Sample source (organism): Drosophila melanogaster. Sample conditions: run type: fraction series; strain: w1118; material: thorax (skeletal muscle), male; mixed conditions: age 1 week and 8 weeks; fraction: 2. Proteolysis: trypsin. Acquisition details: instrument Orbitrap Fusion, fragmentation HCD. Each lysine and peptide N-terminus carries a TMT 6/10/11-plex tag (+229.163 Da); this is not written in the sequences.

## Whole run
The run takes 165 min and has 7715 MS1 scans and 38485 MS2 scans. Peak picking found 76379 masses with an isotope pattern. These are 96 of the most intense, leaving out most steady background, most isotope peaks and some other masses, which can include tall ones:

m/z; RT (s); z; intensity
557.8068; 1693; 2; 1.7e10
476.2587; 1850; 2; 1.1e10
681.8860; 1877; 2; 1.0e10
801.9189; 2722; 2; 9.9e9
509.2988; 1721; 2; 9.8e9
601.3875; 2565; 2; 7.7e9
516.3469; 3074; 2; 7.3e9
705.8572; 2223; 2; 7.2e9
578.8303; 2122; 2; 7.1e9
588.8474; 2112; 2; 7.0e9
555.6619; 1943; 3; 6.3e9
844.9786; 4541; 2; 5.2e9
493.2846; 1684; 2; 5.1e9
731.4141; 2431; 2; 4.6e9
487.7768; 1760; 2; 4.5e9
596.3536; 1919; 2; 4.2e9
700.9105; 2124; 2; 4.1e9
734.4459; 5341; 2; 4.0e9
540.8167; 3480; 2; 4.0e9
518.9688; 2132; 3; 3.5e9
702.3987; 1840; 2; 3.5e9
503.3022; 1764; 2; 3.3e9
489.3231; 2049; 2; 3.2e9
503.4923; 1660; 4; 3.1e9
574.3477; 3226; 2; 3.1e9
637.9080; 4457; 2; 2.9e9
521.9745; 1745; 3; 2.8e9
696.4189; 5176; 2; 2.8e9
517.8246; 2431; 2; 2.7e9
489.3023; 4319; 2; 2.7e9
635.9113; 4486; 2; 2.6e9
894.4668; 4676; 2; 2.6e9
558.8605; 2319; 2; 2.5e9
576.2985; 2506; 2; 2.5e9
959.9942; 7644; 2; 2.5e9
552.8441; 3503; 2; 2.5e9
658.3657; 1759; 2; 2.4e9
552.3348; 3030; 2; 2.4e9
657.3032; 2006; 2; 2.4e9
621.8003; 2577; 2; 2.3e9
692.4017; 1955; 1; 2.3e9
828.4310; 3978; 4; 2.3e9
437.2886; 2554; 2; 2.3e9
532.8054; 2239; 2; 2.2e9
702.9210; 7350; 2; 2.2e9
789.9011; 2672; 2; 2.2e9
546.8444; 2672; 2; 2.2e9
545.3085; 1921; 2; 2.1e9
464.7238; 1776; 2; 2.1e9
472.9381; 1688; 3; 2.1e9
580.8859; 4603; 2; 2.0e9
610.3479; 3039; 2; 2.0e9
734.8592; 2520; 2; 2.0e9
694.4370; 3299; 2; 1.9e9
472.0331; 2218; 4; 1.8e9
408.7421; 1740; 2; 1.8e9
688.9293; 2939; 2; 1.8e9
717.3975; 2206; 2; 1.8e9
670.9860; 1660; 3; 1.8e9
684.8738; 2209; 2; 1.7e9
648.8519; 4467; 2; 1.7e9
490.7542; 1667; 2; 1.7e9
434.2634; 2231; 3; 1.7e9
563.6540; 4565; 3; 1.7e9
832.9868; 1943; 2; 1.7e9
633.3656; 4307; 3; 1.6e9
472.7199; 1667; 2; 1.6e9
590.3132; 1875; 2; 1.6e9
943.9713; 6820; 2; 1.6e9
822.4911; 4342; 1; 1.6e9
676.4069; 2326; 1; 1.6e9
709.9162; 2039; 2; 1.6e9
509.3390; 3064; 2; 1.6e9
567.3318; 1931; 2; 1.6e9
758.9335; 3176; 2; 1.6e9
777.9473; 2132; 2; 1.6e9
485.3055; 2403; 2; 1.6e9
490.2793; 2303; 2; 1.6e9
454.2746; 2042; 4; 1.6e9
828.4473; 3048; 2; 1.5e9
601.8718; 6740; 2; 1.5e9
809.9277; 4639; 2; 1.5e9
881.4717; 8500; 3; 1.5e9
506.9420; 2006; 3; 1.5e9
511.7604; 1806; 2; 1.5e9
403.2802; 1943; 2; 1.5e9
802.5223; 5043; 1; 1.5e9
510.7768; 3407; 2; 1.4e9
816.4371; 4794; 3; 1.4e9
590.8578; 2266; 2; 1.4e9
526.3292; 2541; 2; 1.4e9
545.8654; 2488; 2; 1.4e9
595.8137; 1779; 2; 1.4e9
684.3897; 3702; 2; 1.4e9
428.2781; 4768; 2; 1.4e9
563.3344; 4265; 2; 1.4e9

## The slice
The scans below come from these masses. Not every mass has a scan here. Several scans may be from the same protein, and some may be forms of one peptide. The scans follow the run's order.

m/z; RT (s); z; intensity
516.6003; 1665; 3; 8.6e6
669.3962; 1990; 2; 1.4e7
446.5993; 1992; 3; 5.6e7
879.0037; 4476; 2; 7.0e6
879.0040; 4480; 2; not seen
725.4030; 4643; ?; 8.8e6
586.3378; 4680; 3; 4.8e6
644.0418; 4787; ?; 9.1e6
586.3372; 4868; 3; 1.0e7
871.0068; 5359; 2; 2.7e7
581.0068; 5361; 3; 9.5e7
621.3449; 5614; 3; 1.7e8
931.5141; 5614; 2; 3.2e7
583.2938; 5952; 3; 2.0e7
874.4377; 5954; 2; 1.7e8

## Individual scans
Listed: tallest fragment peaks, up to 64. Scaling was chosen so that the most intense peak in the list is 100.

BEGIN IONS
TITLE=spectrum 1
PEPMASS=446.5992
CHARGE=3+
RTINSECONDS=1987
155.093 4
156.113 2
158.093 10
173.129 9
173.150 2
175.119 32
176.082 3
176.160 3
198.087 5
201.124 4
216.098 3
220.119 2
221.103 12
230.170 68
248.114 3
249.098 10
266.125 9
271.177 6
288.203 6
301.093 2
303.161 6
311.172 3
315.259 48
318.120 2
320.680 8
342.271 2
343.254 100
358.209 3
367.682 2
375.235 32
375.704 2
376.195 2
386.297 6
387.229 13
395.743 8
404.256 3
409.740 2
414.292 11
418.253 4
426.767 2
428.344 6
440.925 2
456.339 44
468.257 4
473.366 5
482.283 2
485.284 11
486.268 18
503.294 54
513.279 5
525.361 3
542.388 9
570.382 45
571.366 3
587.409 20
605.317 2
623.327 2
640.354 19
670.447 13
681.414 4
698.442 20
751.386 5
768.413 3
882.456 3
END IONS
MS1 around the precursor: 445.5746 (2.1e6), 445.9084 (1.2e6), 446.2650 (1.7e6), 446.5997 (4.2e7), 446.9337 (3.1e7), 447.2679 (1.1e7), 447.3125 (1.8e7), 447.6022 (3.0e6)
Interpreted peaks: {"175.119": "y1 +R", "288.203": "y2 +I", "375.235": "y3 +S", "503.294": "y4 +Q", "640.354": "y5 +H", "320.680": "y5^2+", "768.413": "y6 +Q", "882.456": "y7 +N", "343.254": "b1 +L", "456.339": "b2 +L", "570.382": "b3 +N", "698.442": "b4 +Q", "418.253": "b5^2+ +H", "482.283": "b6^2+ +Q", "158.093": "y1-17", "271.177": "y2-17", "358.209": "y3-17", "485.284": "y4-18", "486.268": "y4-17", "623.327": "y5-17", "751.386": "y6-17", "375.704": "y6-18^2+", "376.195": "y6-17^2+", "681.414": "b4-17", "409.740": "b5-17^2+", "315.259": "a1", "428.344": "a2", "542.388": "a3", "670.447": "a4", "440.925": "prec-17^3+", "173.129": "internal-SI-28", "198.087": "internal-QS-18", "201.124": "internal-SI", "216.098": "internal-QS", "266.125": "internal-QH", "230.170": "intact tag"}
Suggested sequence: LLNQHQSIR - 99%
From: Spectrin beta chain (beta-Spec, Q00963)

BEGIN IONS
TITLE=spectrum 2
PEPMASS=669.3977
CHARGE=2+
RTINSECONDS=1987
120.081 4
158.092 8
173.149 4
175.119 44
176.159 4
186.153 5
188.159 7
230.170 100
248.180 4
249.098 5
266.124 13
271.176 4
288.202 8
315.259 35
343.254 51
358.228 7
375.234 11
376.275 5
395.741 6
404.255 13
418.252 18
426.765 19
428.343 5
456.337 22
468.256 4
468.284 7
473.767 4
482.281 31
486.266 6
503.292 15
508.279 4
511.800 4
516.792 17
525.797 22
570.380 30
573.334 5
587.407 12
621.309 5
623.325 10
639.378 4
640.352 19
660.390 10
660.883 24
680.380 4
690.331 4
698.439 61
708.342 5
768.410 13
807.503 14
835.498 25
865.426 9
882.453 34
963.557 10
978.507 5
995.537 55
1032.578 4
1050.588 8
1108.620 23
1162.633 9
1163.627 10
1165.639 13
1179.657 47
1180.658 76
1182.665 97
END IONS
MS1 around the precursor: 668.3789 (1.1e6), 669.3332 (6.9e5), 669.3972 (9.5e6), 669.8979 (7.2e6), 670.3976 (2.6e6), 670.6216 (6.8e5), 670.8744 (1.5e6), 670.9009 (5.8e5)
Same neutral mass as scan 1, in a different charge state and at about the same time. Shared peaks include scan 1's b6^2+, y1, y2, y3, y4, y5, y6 and y7.
Interpreted peaks: {"175.119": "y1 +R", "288.202": "y2 +I", "375.234": "y3 +S", "503.292": "y4 +Q", "640.352": "y5 +H", "768.410": "y6 +Q", "882.453": "y7 +N", "995.537": "y8 +L", "343.254": "b1 +L", "456.337": "b2 +L", "570.380": "b3 +N", "698.439": "b4 +Q", "835.498": "b5 +H", "418.252": "b5^2+", "963.557": "b6 +Q", "482.281": "b6^2+", "1050.588": "b7 +S", "525.797": "b7^2+", "158.092": "y1-17", "271.176": "y2-17", "486.266": "y4-17", "623.325": "y5-17", "865.426": "y7-17", "978.507": "y8-17", "473.767": "b6-17^2+", "1032.578": "b7-18", "516.792": "b7-18^2+", "573.334": "b8-18^2+", "315.259": "a1", "428.343": "a2", "807.503": "a5", "660.390": "prec-18^2+", "660.883": "prec-17^2+", "266.124": "internal-QH", "230.170": "intact tag"}
Suggested sequence: LLNQHQSIR - 99%
From: Spectrin beta chain (beta-Spec, Q00963)

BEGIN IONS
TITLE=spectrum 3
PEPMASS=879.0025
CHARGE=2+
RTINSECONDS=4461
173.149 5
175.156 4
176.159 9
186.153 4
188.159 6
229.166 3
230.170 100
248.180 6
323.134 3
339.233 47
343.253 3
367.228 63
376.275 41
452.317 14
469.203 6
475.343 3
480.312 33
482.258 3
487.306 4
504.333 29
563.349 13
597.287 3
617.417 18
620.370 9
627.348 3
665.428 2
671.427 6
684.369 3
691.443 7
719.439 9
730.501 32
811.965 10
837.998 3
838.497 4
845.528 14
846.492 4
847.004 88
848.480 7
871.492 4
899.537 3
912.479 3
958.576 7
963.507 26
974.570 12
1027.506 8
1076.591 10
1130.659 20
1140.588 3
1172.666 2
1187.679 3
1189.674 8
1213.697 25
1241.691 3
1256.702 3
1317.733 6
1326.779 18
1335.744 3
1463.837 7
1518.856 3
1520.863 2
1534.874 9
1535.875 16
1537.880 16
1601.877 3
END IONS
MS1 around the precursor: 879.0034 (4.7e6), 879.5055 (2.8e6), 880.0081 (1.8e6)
Interpreted peaks: {"376.275": "y1 +K", "504.333": "y2 +Q", "617.417": "y3 +L", "730.501": "y4 +L", "845.528": "y5 +D", "974.570": "y6 +E", "1130.659": "y8 +GV", "367.228": "b1 +H", "480.312": "b2 +L", "627.348": "b3 +M(ox)", "684.369": "b4 +G", "912.479": "b6 +VE", "1027.506": "b7 +D", "1140.588": "b8 +L", "487.306": "y2-17", "1213.697": "y9-64", "1326.779": "y10-64", "563.349": "b3-64", "620.370": "b4-64", "719.439": "b5-64", "848.480": "b6-64", "963.507": "b7-64", "1076.591": "b8-64", "1189.674": "b9-64", "1317.733": "b10-64", "339.233": "a1", "452.317": "a2", "847.004": "prec-64^2+", "230.170": "intact tag"}
Suggested sequence: HLM(ox)GVEDLLQK - 99%
From: Spectrin beta chain (beta-Spec, Q00963)

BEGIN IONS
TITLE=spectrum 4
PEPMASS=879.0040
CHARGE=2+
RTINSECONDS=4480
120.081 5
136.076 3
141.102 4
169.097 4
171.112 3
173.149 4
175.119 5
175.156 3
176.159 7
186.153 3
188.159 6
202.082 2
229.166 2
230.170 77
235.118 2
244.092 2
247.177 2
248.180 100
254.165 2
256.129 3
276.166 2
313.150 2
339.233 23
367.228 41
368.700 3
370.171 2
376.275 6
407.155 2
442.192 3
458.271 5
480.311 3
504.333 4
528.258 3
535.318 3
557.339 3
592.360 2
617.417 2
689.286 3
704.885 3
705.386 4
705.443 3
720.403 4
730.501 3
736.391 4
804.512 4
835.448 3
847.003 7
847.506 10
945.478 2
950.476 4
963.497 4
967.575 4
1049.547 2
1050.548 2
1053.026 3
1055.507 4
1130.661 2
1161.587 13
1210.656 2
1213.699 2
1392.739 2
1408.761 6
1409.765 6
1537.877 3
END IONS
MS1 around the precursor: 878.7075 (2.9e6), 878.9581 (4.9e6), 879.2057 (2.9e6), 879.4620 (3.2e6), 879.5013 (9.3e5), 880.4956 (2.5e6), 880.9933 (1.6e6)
Same precursor as scan 3 and at about the same time. The peaks in common include scan 3's b1, b2, y1, y2, y3, y4 and y8.
Interpreted peaks: {"376.275": "y1 +K", "504.333": "y2 +Q", "617.417": "y3 +L", "730.501": "y4 +L", "1130.661": "y8", "367.228": "b1 +H", "480.311": "b2 +L", "1213.699": "y9-64", "339.233": "a1", "847.003": "prec-64^2+", "230.170": "intact tag", "847.506": "prec-64^2+ iso1"}
Suggested sequence: HLM(ox)GVEDLLQK - 99%
From: Spectrin beta chain (beta-Spec, Q00963)

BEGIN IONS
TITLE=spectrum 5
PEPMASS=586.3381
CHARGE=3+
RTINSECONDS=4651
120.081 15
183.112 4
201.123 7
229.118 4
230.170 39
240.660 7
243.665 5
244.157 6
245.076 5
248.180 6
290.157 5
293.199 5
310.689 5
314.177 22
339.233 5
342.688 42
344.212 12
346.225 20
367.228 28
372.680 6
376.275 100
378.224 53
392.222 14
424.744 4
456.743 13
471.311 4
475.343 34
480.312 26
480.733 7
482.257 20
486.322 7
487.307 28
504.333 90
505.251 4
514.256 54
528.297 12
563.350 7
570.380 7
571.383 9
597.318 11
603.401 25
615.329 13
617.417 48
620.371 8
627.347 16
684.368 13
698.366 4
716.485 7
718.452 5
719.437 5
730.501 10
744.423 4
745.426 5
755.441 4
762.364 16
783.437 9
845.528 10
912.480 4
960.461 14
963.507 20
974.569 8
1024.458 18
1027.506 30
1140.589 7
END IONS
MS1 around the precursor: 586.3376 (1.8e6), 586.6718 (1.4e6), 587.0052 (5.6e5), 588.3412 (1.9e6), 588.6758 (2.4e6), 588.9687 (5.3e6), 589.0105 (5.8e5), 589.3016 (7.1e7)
Same neutral mass as scan 4, in a different charge state, but 3 min later. Shared peaks include that scan's b1, b2, y1, y2, y3 and y4.
Interpreted peaks: {"376.275": "y1 +K", "504.333": "y2 +Q", "617.417": "y3 +L", "730.501": "y4 +L", "845.528": "y5 +D", "974.569": "y6 +E", "367.228": "b1 +H", "480.312": "b2 +L", "240.660": "b2^2+", "627.347": "b3 +M(ox)", "314.177": "b3^2+", "684.368": "b4 +G", "342.688": "b4^2+", "783.437": "b5 +V", "392.222": "b5^2+", "912.480": "b6 +E", "456.743": "b6^2+", "1027.506": "b7 +D", "514.256": "b7^2+", "1140.589": "b8 +L", "486.322": "y2-18", "487.307": "y2-17", "244.157": "y2-17^2+", "563.350": "b3-64", "620.371": "b4-64", "719.437": "b5-64", "963.507": "b7-64", "505.251": "b7-18^2+", "339.233": "a1", "755.441": "a5", "201.123": "internal-VE-28", "229.118": "internal-VE", "245.076": "internal-ED", "230.170": "intact tag"}
Suggested sequence: HLM(ox)GVEDLLQK - 99%
From: Spectrin beta chain (beta-Spec, Q00963)

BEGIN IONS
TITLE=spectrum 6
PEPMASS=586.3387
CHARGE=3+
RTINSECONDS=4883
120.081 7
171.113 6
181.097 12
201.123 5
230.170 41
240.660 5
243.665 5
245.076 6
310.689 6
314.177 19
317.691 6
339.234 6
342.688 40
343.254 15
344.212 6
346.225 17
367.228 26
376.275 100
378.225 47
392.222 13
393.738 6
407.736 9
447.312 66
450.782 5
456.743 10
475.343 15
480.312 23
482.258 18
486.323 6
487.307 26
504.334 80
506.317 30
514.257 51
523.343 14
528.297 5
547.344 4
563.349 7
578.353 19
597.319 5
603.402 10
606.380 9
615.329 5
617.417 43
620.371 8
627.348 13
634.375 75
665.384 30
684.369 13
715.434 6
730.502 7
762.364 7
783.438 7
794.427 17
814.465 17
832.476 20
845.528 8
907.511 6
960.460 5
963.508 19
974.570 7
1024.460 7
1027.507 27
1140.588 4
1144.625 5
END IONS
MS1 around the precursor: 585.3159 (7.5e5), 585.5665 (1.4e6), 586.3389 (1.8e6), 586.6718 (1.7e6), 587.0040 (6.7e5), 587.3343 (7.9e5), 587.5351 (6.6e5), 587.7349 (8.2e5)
Same neutral mass as scan 4, at another charge, but 7 min later. Shared peaks include that scan's b1, b2, y1, y2, y3 and y4.
Interpreted peaks: {"376.275": "y1 +K", "504.334": "y2 +Q", "617.417": "y3 +L", "730.502": "y4 +L", "845.528": "y5 +D", "974.570": "y6 +E", "367.228": "b1 +H", "480.312": "b2 +L", "240.660": "b2^2+", "627.348": "b3 +M(ox)", "314.177": "b3^2+", "684.369": "b4 +G", "342.688": "b4^2+", "783.438": "b5 +V", "392.222": "b5^2+", "456.743": "b6^2+ +E", "1027.507": "b7 +D", "514.257": "b7^2+", "1140.588": "b8 +L", "486.323": "y2-18", "487.307": "y2-17", "563.349": "b3-64", "620.371": "b4-64", "963.508": "b7-64", "339.234": "a1", "245.076": "internal-ED", "230.170": "intact tag"}
Suggested sequence: HLM(ox)GVEDLLQK - 99%
From: Spectrin beta chain (beta-Spec, Q00963)

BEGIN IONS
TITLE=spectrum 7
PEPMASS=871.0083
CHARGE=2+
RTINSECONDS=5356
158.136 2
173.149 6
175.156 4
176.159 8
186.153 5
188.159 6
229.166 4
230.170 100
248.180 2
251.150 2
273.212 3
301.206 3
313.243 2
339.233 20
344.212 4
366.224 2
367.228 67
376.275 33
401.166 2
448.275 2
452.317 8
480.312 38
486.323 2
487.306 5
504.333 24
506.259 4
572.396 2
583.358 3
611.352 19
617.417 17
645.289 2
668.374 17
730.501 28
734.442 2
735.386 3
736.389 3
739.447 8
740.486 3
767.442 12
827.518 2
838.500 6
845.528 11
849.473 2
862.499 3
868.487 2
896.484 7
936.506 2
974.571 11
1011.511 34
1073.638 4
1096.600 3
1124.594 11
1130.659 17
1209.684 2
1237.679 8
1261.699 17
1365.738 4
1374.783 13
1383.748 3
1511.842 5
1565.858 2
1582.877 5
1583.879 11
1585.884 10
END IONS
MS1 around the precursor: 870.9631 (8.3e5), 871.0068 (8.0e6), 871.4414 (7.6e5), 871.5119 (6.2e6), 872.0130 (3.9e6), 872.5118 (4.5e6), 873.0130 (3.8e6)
Relative to scan 3, this peptide measures about 15.99 Da lighter. The peaks in common include scan 3's b2, y1, y2, y3, y4, y5, y6 and y8. Moved by the same mass: scan 3's b3 to 611.352, b4 to 668.374, b6 to 896.484, b7 to 1011.511, b8 to 1124.594.
Interpreted peaks: {"376.275": "y1 +K", "504.333": "y2 +Q", "617.417": "y3 +L", "730.501": "y4 +L", "845.528": "y5 +D", "974.571": "y6 +E", "1073.638": "y7 +V", "1130.659": "y8 +G", "1261.699": "y9 +M", "1374.783": "y10 +L", "367.228": "b1 +H", "480.312": "b2 +L", "611.352": "b3 +M", "668.374": "b4 +G", "767.442": "b5 +V", "896.484": "b6 +E", "1011.511": "b7 +D", "506.259": "b7^2+", "1124.594": "b8 +L", "1237.679": "b9 +L", "1365.738": "b10 +Q", "486.323": "y2-18", "487.306": "y2-17", "827.518": "y5-18", "339.233": "a1", "452.317": "a2", "583.358": "a3", "739.447": "a5", "868.487": "a6", "1096.600": "a8", "1209.684": "a9", "862.499": "prec-17^2+", "401.166": "internal-GVED", "230.170": "intact tag"}
Suggested sequence: HLMGVEDLLQK - 99%
From: Spectrin beta chain (beta-Spec, Q00963)

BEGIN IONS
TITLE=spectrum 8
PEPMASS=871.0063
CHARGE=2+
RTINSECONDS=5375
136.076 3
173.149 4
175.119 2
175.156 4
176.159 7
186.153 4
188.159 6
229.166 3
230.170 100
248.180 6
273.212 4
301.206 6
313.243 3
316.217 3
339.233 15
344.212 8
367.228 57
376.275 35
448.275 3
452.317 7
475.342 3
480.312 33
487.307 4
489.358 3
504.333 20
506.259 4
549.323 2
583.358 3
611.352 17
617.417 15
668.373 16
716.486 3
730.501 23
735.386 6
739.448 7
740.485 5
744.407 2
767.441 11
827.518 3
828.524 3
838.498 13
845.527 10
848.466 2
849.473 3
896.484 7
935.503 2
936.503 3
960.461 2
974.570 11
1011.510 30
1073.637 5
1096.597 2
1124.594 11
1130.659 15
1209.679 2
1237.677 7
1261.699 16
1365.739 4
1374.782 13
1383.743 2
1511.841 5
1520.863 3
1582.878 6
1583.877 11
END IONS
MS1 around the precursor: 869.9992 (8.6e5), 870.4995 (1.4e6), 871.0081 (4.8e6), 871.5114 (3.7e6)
The same precursor as scan 7 and at about the same time. Shared peaks include scan 7's y3, y4, y5, y6, y7, y8, y9 and y10.
Interpreted peaks: {"376.275": "y1 +K", "504.333": "y2 +Q", "617.417": "y3 +L", "730.501": "y4 +L", "845.527": "y5 +D", "974.570": "y6 +E", "1073.637": "y7 +V", "1130.659": "y8 +G", "1261.699": "y9 +M", "1374.782": "y10 +L", "367.228": "b1 +H", "480.312": "b2 +L", "611.352": "b3 +M", "668.373": "b4 +G", "767.441": "b5 +V", "896.484": "b6 +E", "1011.510": "b7 +D", "506.259": "b7^2+", "1124.594": "b8 +L", "1237.677": "b9 +L", "1365.739": "b10 +Q", "487.307": "y2-17", "827.518": "y5-18", "339.233": "a1", "452.317": "a2", "583.358": "a3", "739.448": "a5", "1096.597": "a8", "1209.679": "a9", "230.170": "intact tag"}
Suggested sequence: HLMGVEDLLQK - 99%
From: Spectrin beta chain (beta-Spec, Q00963)

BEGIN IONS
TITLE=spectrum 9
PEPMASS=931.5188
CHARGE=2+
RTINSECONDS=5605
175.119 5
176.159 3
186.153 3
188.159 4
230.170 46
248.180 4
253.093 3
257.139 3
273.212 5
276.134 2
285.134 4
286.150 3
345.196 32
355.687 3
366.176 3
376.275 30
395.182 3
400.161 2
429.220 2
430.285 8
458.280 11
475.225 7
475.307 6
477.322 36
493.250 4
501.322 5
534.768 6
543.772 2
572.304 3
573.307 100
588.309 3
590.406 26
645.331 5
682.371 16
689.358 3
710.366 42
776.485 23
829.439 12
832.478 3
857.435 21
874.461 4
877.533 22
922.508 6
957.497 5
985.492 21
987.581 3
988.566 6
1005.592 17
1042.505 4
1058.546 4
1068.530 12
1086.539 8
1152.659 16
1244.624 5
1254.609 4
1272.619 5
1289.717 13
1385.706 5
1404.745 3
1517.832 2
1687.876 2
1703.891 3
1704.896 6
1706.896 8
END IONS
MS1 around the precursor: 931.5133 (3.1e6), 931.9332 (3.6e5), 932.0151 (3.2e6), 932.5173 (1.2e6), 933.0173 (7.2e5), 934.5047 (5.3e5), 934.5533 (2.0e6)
Interpreted peaks: {"376.275": "y1 +K", "477.322": "y2 +T", "590.406": "y3 +L", "776.485": "y4 +W", "877.533": "y5 +T", "1005.592": "y6 +Q", "1152.659": "y7 +F", "1289.717": "y8 +H", "1404.745": "y9 +D", "1517.832": "y10 +L", "345.196": "b1 +D", "458.280": "b2 +L", "573.307": "b3 +D", "710.366": "b4 +H", "857.435": "b5 +F", "429.220": "b5^2+", "985.492": "b6 +Q", "493.250": "b6^2+", "1086.539": "b7 +T", "543.772": "b7^2+", "1272.619": "b8 +W", "1385.706": "b9 +L", "987.581": "y6-18", "988.566": "y6-17", "1068.530": "b7-18", "534.768": "b7-18^2+", "1254.609": "b8-18", "430.285": "a2", "682.371": "a4", "829.439": "a5", "957.497": "a6", "1058.546": "a7", "1244.624": "a8", "922.508": "prec-18^2+", "253.093": "internal-DH", "257.139": "internal-HF-28", "276.134": "internal-FQ", "285.134": "internal-HF", "366.176": "internal-LDH", "400.161": "internal-DHF", "230.170": "intact tag"}
Suggested sequence: DLDHFQTWLTK - 90%
From: Spectrin beta chain (beta-Spec, Q00963)

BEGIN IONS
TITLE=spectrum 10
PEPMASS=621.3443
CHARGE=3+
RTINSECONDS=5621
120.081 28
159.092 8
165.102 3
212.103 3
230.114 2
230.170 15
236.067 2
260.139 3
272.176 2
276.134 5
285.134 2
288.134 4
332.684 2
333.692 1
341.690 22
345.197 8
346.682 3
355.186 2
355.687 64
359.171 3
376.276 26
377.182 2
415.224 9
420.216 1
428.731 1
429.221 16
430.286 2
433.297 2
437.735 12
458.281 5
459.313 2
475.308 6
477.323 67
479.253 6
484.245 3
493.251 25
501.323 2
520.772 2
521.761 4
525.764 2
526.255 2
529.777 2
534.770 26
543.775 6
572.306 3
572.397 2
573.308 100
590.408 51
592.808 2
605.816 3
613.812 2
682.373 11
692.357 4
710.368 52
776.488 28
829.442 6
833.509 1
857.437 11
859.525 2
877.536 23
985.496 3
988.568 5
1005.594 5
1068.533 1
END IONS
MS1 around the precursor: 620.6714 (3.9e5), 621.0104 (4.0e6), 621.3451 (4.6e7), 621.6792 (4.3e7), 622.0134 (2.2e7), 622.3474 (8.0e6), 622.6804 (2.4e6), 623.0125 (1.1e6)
The same neutral mass as scan 9, at another charge and at about the same time. Recurring here: that scan's b6^2+, b7^2+, y1, y2, y3, y4, y5 and y6.
Interpreted peaks: {"376.276": "y1 +K", "477.323": "y2 +T", "590.408": "y3 +L", "776.488": "y4 +W", "877.536": "y5 +T", "1005.594": "y6 +Q", "345.197": "b1 +D", "458.281": "b2 +L", "573.308": "b3 +D", "710.368": "b4 +H", "355.687": "b4^2+", "857.437": "b5 +F", "429.221": "b5^2+", "985.496": "b6 +Q", "493.251": "b6^2+", "543.775": "b7^2+ +T", "459.313": "y2-18", "572.397": "y3-18", "859.525": "y5-18", "988.568": "y6-17", "692.357": "b4-18", "346.682": "b4-18^2+", "420.216": "b5-18^2+", "484.245": "b6-18^2+", "1068.533": "b7-18", "534.770": "b7-18^2+", "430.286": "a2", "682.373": "a4", "829.442": "a5", "212.103": "internal-QT-18", "230.114": "internal-QT", "260.139": "internal-TW-28", "276.134": "internal-FQ", "285.134": "internal-HF", "288.134": "internal-TW", "359.171": "internal-FQT-18", "377.182": "internal-FQT", "120.081": "immonium F", "159.092": "immonium W", "230.170": "intact tag"}
Suggested sequence: DLDHFQTWLTK - 99%
From: Spectrin beta chain (beta-Spec, Q00963)

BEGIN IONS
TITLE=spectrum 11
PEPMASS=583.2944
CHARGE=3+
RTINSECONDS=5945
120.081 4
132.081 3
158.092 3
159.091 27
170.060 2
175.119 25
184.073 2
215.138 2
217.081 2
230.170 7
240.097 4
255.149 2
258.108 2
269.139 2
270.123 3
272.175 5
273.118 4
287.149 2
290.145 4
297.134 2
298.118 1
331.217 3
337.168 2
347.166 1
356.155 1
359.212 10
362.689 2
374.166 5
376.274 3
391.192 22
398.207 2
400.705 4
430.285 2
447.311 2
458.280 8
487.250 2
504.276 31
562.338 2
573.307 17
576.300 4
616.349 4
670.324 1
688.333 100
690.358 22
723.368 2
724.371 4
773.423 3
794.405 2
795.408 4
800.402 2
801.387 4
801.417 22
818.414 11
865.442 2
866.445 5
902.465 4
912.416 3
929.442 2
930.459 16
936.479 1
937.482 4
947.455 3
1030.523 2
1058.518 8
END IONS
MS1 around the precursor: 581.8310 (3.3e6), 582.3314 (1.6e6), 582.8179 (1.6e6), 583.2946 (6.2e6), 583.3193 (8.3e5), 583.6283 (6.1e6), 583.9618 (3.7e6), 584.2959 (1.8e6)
Interpreted peaks: {"175.119": "y1 +R", "290.145": "y2 +D", "391.192": "y3 +T", "504.276": "y4 +I", "690.358": "y5 +W", "818.414": "y6 +Q", "947.455": "y7 +E", "359.212": "b1 +E", "458.280": "b2 +V", "573.307": "b3 +D", "688.333": "b4 +D", "801.417": "b5 +L", "930.459": "b6 +E", "1058.518": "b7 +Q", "158.092": "y1-17", "273.118": "y2-17", "374.166": "y3-17", "487.250": "y4-17", "337.168": "y5-17^2+", "800.402": "y6-18", "801.387": "y6-17", "400.705": "y6-18^2+", "929.442": "y7-18", "670.324": "b4-18", "331.217": "a1", "430.285": "a2", "773.423": "a5", "902.465": "a6", "1030.523": "a7", "215.138": "internal-IT", "217.081": "internal-TD", "240.097": "internal-EQ-18", "258.108": "internal-EQ", "159.091": "immonium W", "230.170": "intact tag"}
Suggested sequence: EVDDLEQWITDR - 99%
From: Spectrin beta chain (beta-Spec, Q00963)

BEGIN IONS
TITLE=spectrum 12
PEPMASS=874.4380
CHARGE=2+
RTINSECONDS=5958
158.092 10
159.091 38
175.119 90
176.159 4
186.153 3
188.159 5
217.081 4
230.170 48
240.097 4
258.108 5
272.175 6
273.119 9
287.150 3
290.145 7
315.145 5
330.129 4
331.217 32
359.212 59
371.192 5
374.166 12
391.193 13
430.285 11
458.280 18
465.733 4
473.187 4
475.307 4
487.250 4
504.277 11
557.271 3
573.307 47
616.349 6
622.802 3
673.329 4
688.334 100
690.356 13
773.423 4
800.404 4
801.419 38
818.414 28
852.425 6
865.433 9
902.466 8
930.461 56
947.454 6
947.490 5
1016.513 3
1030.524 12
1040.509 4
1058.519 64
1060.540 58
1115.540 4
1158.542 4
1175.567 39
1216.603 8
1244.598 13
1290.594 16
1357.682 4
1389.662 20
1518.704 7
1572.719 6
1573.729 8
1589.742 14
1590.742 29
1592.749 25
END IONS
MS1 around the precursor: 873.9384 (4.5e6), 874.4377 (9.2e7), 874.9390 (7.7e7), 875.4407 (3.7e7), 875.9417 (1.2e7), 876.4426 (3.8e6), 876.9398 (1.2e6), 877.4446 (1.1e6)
The same neutral mass as scan 11, in a different charge state and at about the same time. Recurring here: scan 11's b7, y1, y2, y3, y4, y5, y6 and y7.
Interpreted peaks: {"175.119": "y1 +R", "290.145": "y2 +D", "391.193": "y3 +T", "504.277": "y4 +I", "690.356": "y5 +W", "818.414": "y6 +Q", "947.454": "y7 +E", "1060.540": "y8 +L", "1175.567": "y9 +D", "1290.594": "y10 +D", "1389.662": "y11 +V", "359.212": "b1 +E", "458.280": "b2 +V", "573.307": "b3 +D", "688.334": "b4 +D", "801.419": "b5 +L", "930.461": "b6 +E", "1058.519": "b7 +Q", "1244.598": "b8 +W", "1357.682": "b9 +I", "158.092": "y1-17", "273.119": "y2-17", "374.166": "y3-17", "487.250": "y4-17", "673.329": "y5-17", "800.404": "y6-18", "1158.542": "y9-17", "1040.509": "b7-18", "331.217": "a1", "430.285": "a2", "773.423": "a5", "902.466": "a6", "1030.524": "a7", "1216.603": "a8", "865.433": "prec-18^2+", "217.081": "internal-TD", "240.097": "internal-EQ-18", "258.108": "internal-EQ", "287.150": "internal-QW-28", "315.145": "internal-QW", "330.129": "internal-VDD", "371.192": "internal-LEQ", "473.187": "internal-DDLE", "557.271": "internal-LEQW", "159.091": "immonium W", "230.170": "intact tag"}
Suggested sequence: EVDDLEQWITDR - 99%
From: Spectrin beta chain (beta-Spec, Q00963)

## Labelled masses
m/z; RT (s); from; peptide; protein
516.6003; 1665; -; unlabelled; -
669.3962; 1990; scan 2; LLNQHQSIR; beta-Spec
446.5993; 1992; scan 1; LLNQHQSIR; beta-Spec
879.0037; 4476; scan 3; HLM(ox)GVEDLLQK; beta-Spec
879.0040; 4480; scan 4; HLM(ox)GVEDLLQK; beta-Spec
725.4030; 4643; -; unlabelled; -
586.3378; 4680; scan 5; HLM(ox)GVEDLLQK; beta-Spec
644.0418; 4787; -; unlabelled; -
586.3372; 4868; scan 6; HLM(ox)GVEDLLQK; beta-Spec
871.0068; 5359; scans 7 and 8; HLMGVEDLLQK; beta-Spec
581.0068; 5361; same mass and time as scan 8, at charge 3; HLMGVEDLLQK; beta-Spec
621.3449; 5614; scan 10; DLDHFQTWLTK; beta-Spec
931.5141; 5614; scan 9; DLDHFQTWLTK; beta-Spec
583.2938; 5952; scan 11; EVDDLEQWITDR; beta-Spec
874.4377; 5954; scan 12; EVDDLEQWITDR; beta-Spec

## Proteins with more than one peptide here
- Scans 1, 2, 3, 4, 5, 6, 7, 8, 9, 10, 11 and 12: 4 peptides of Spectrin beta chain (beta-Spec, Q00963). These scans cover residues 555-565, 1067-1077, 1097-1105 and 1707-1718 of its 2291 residues.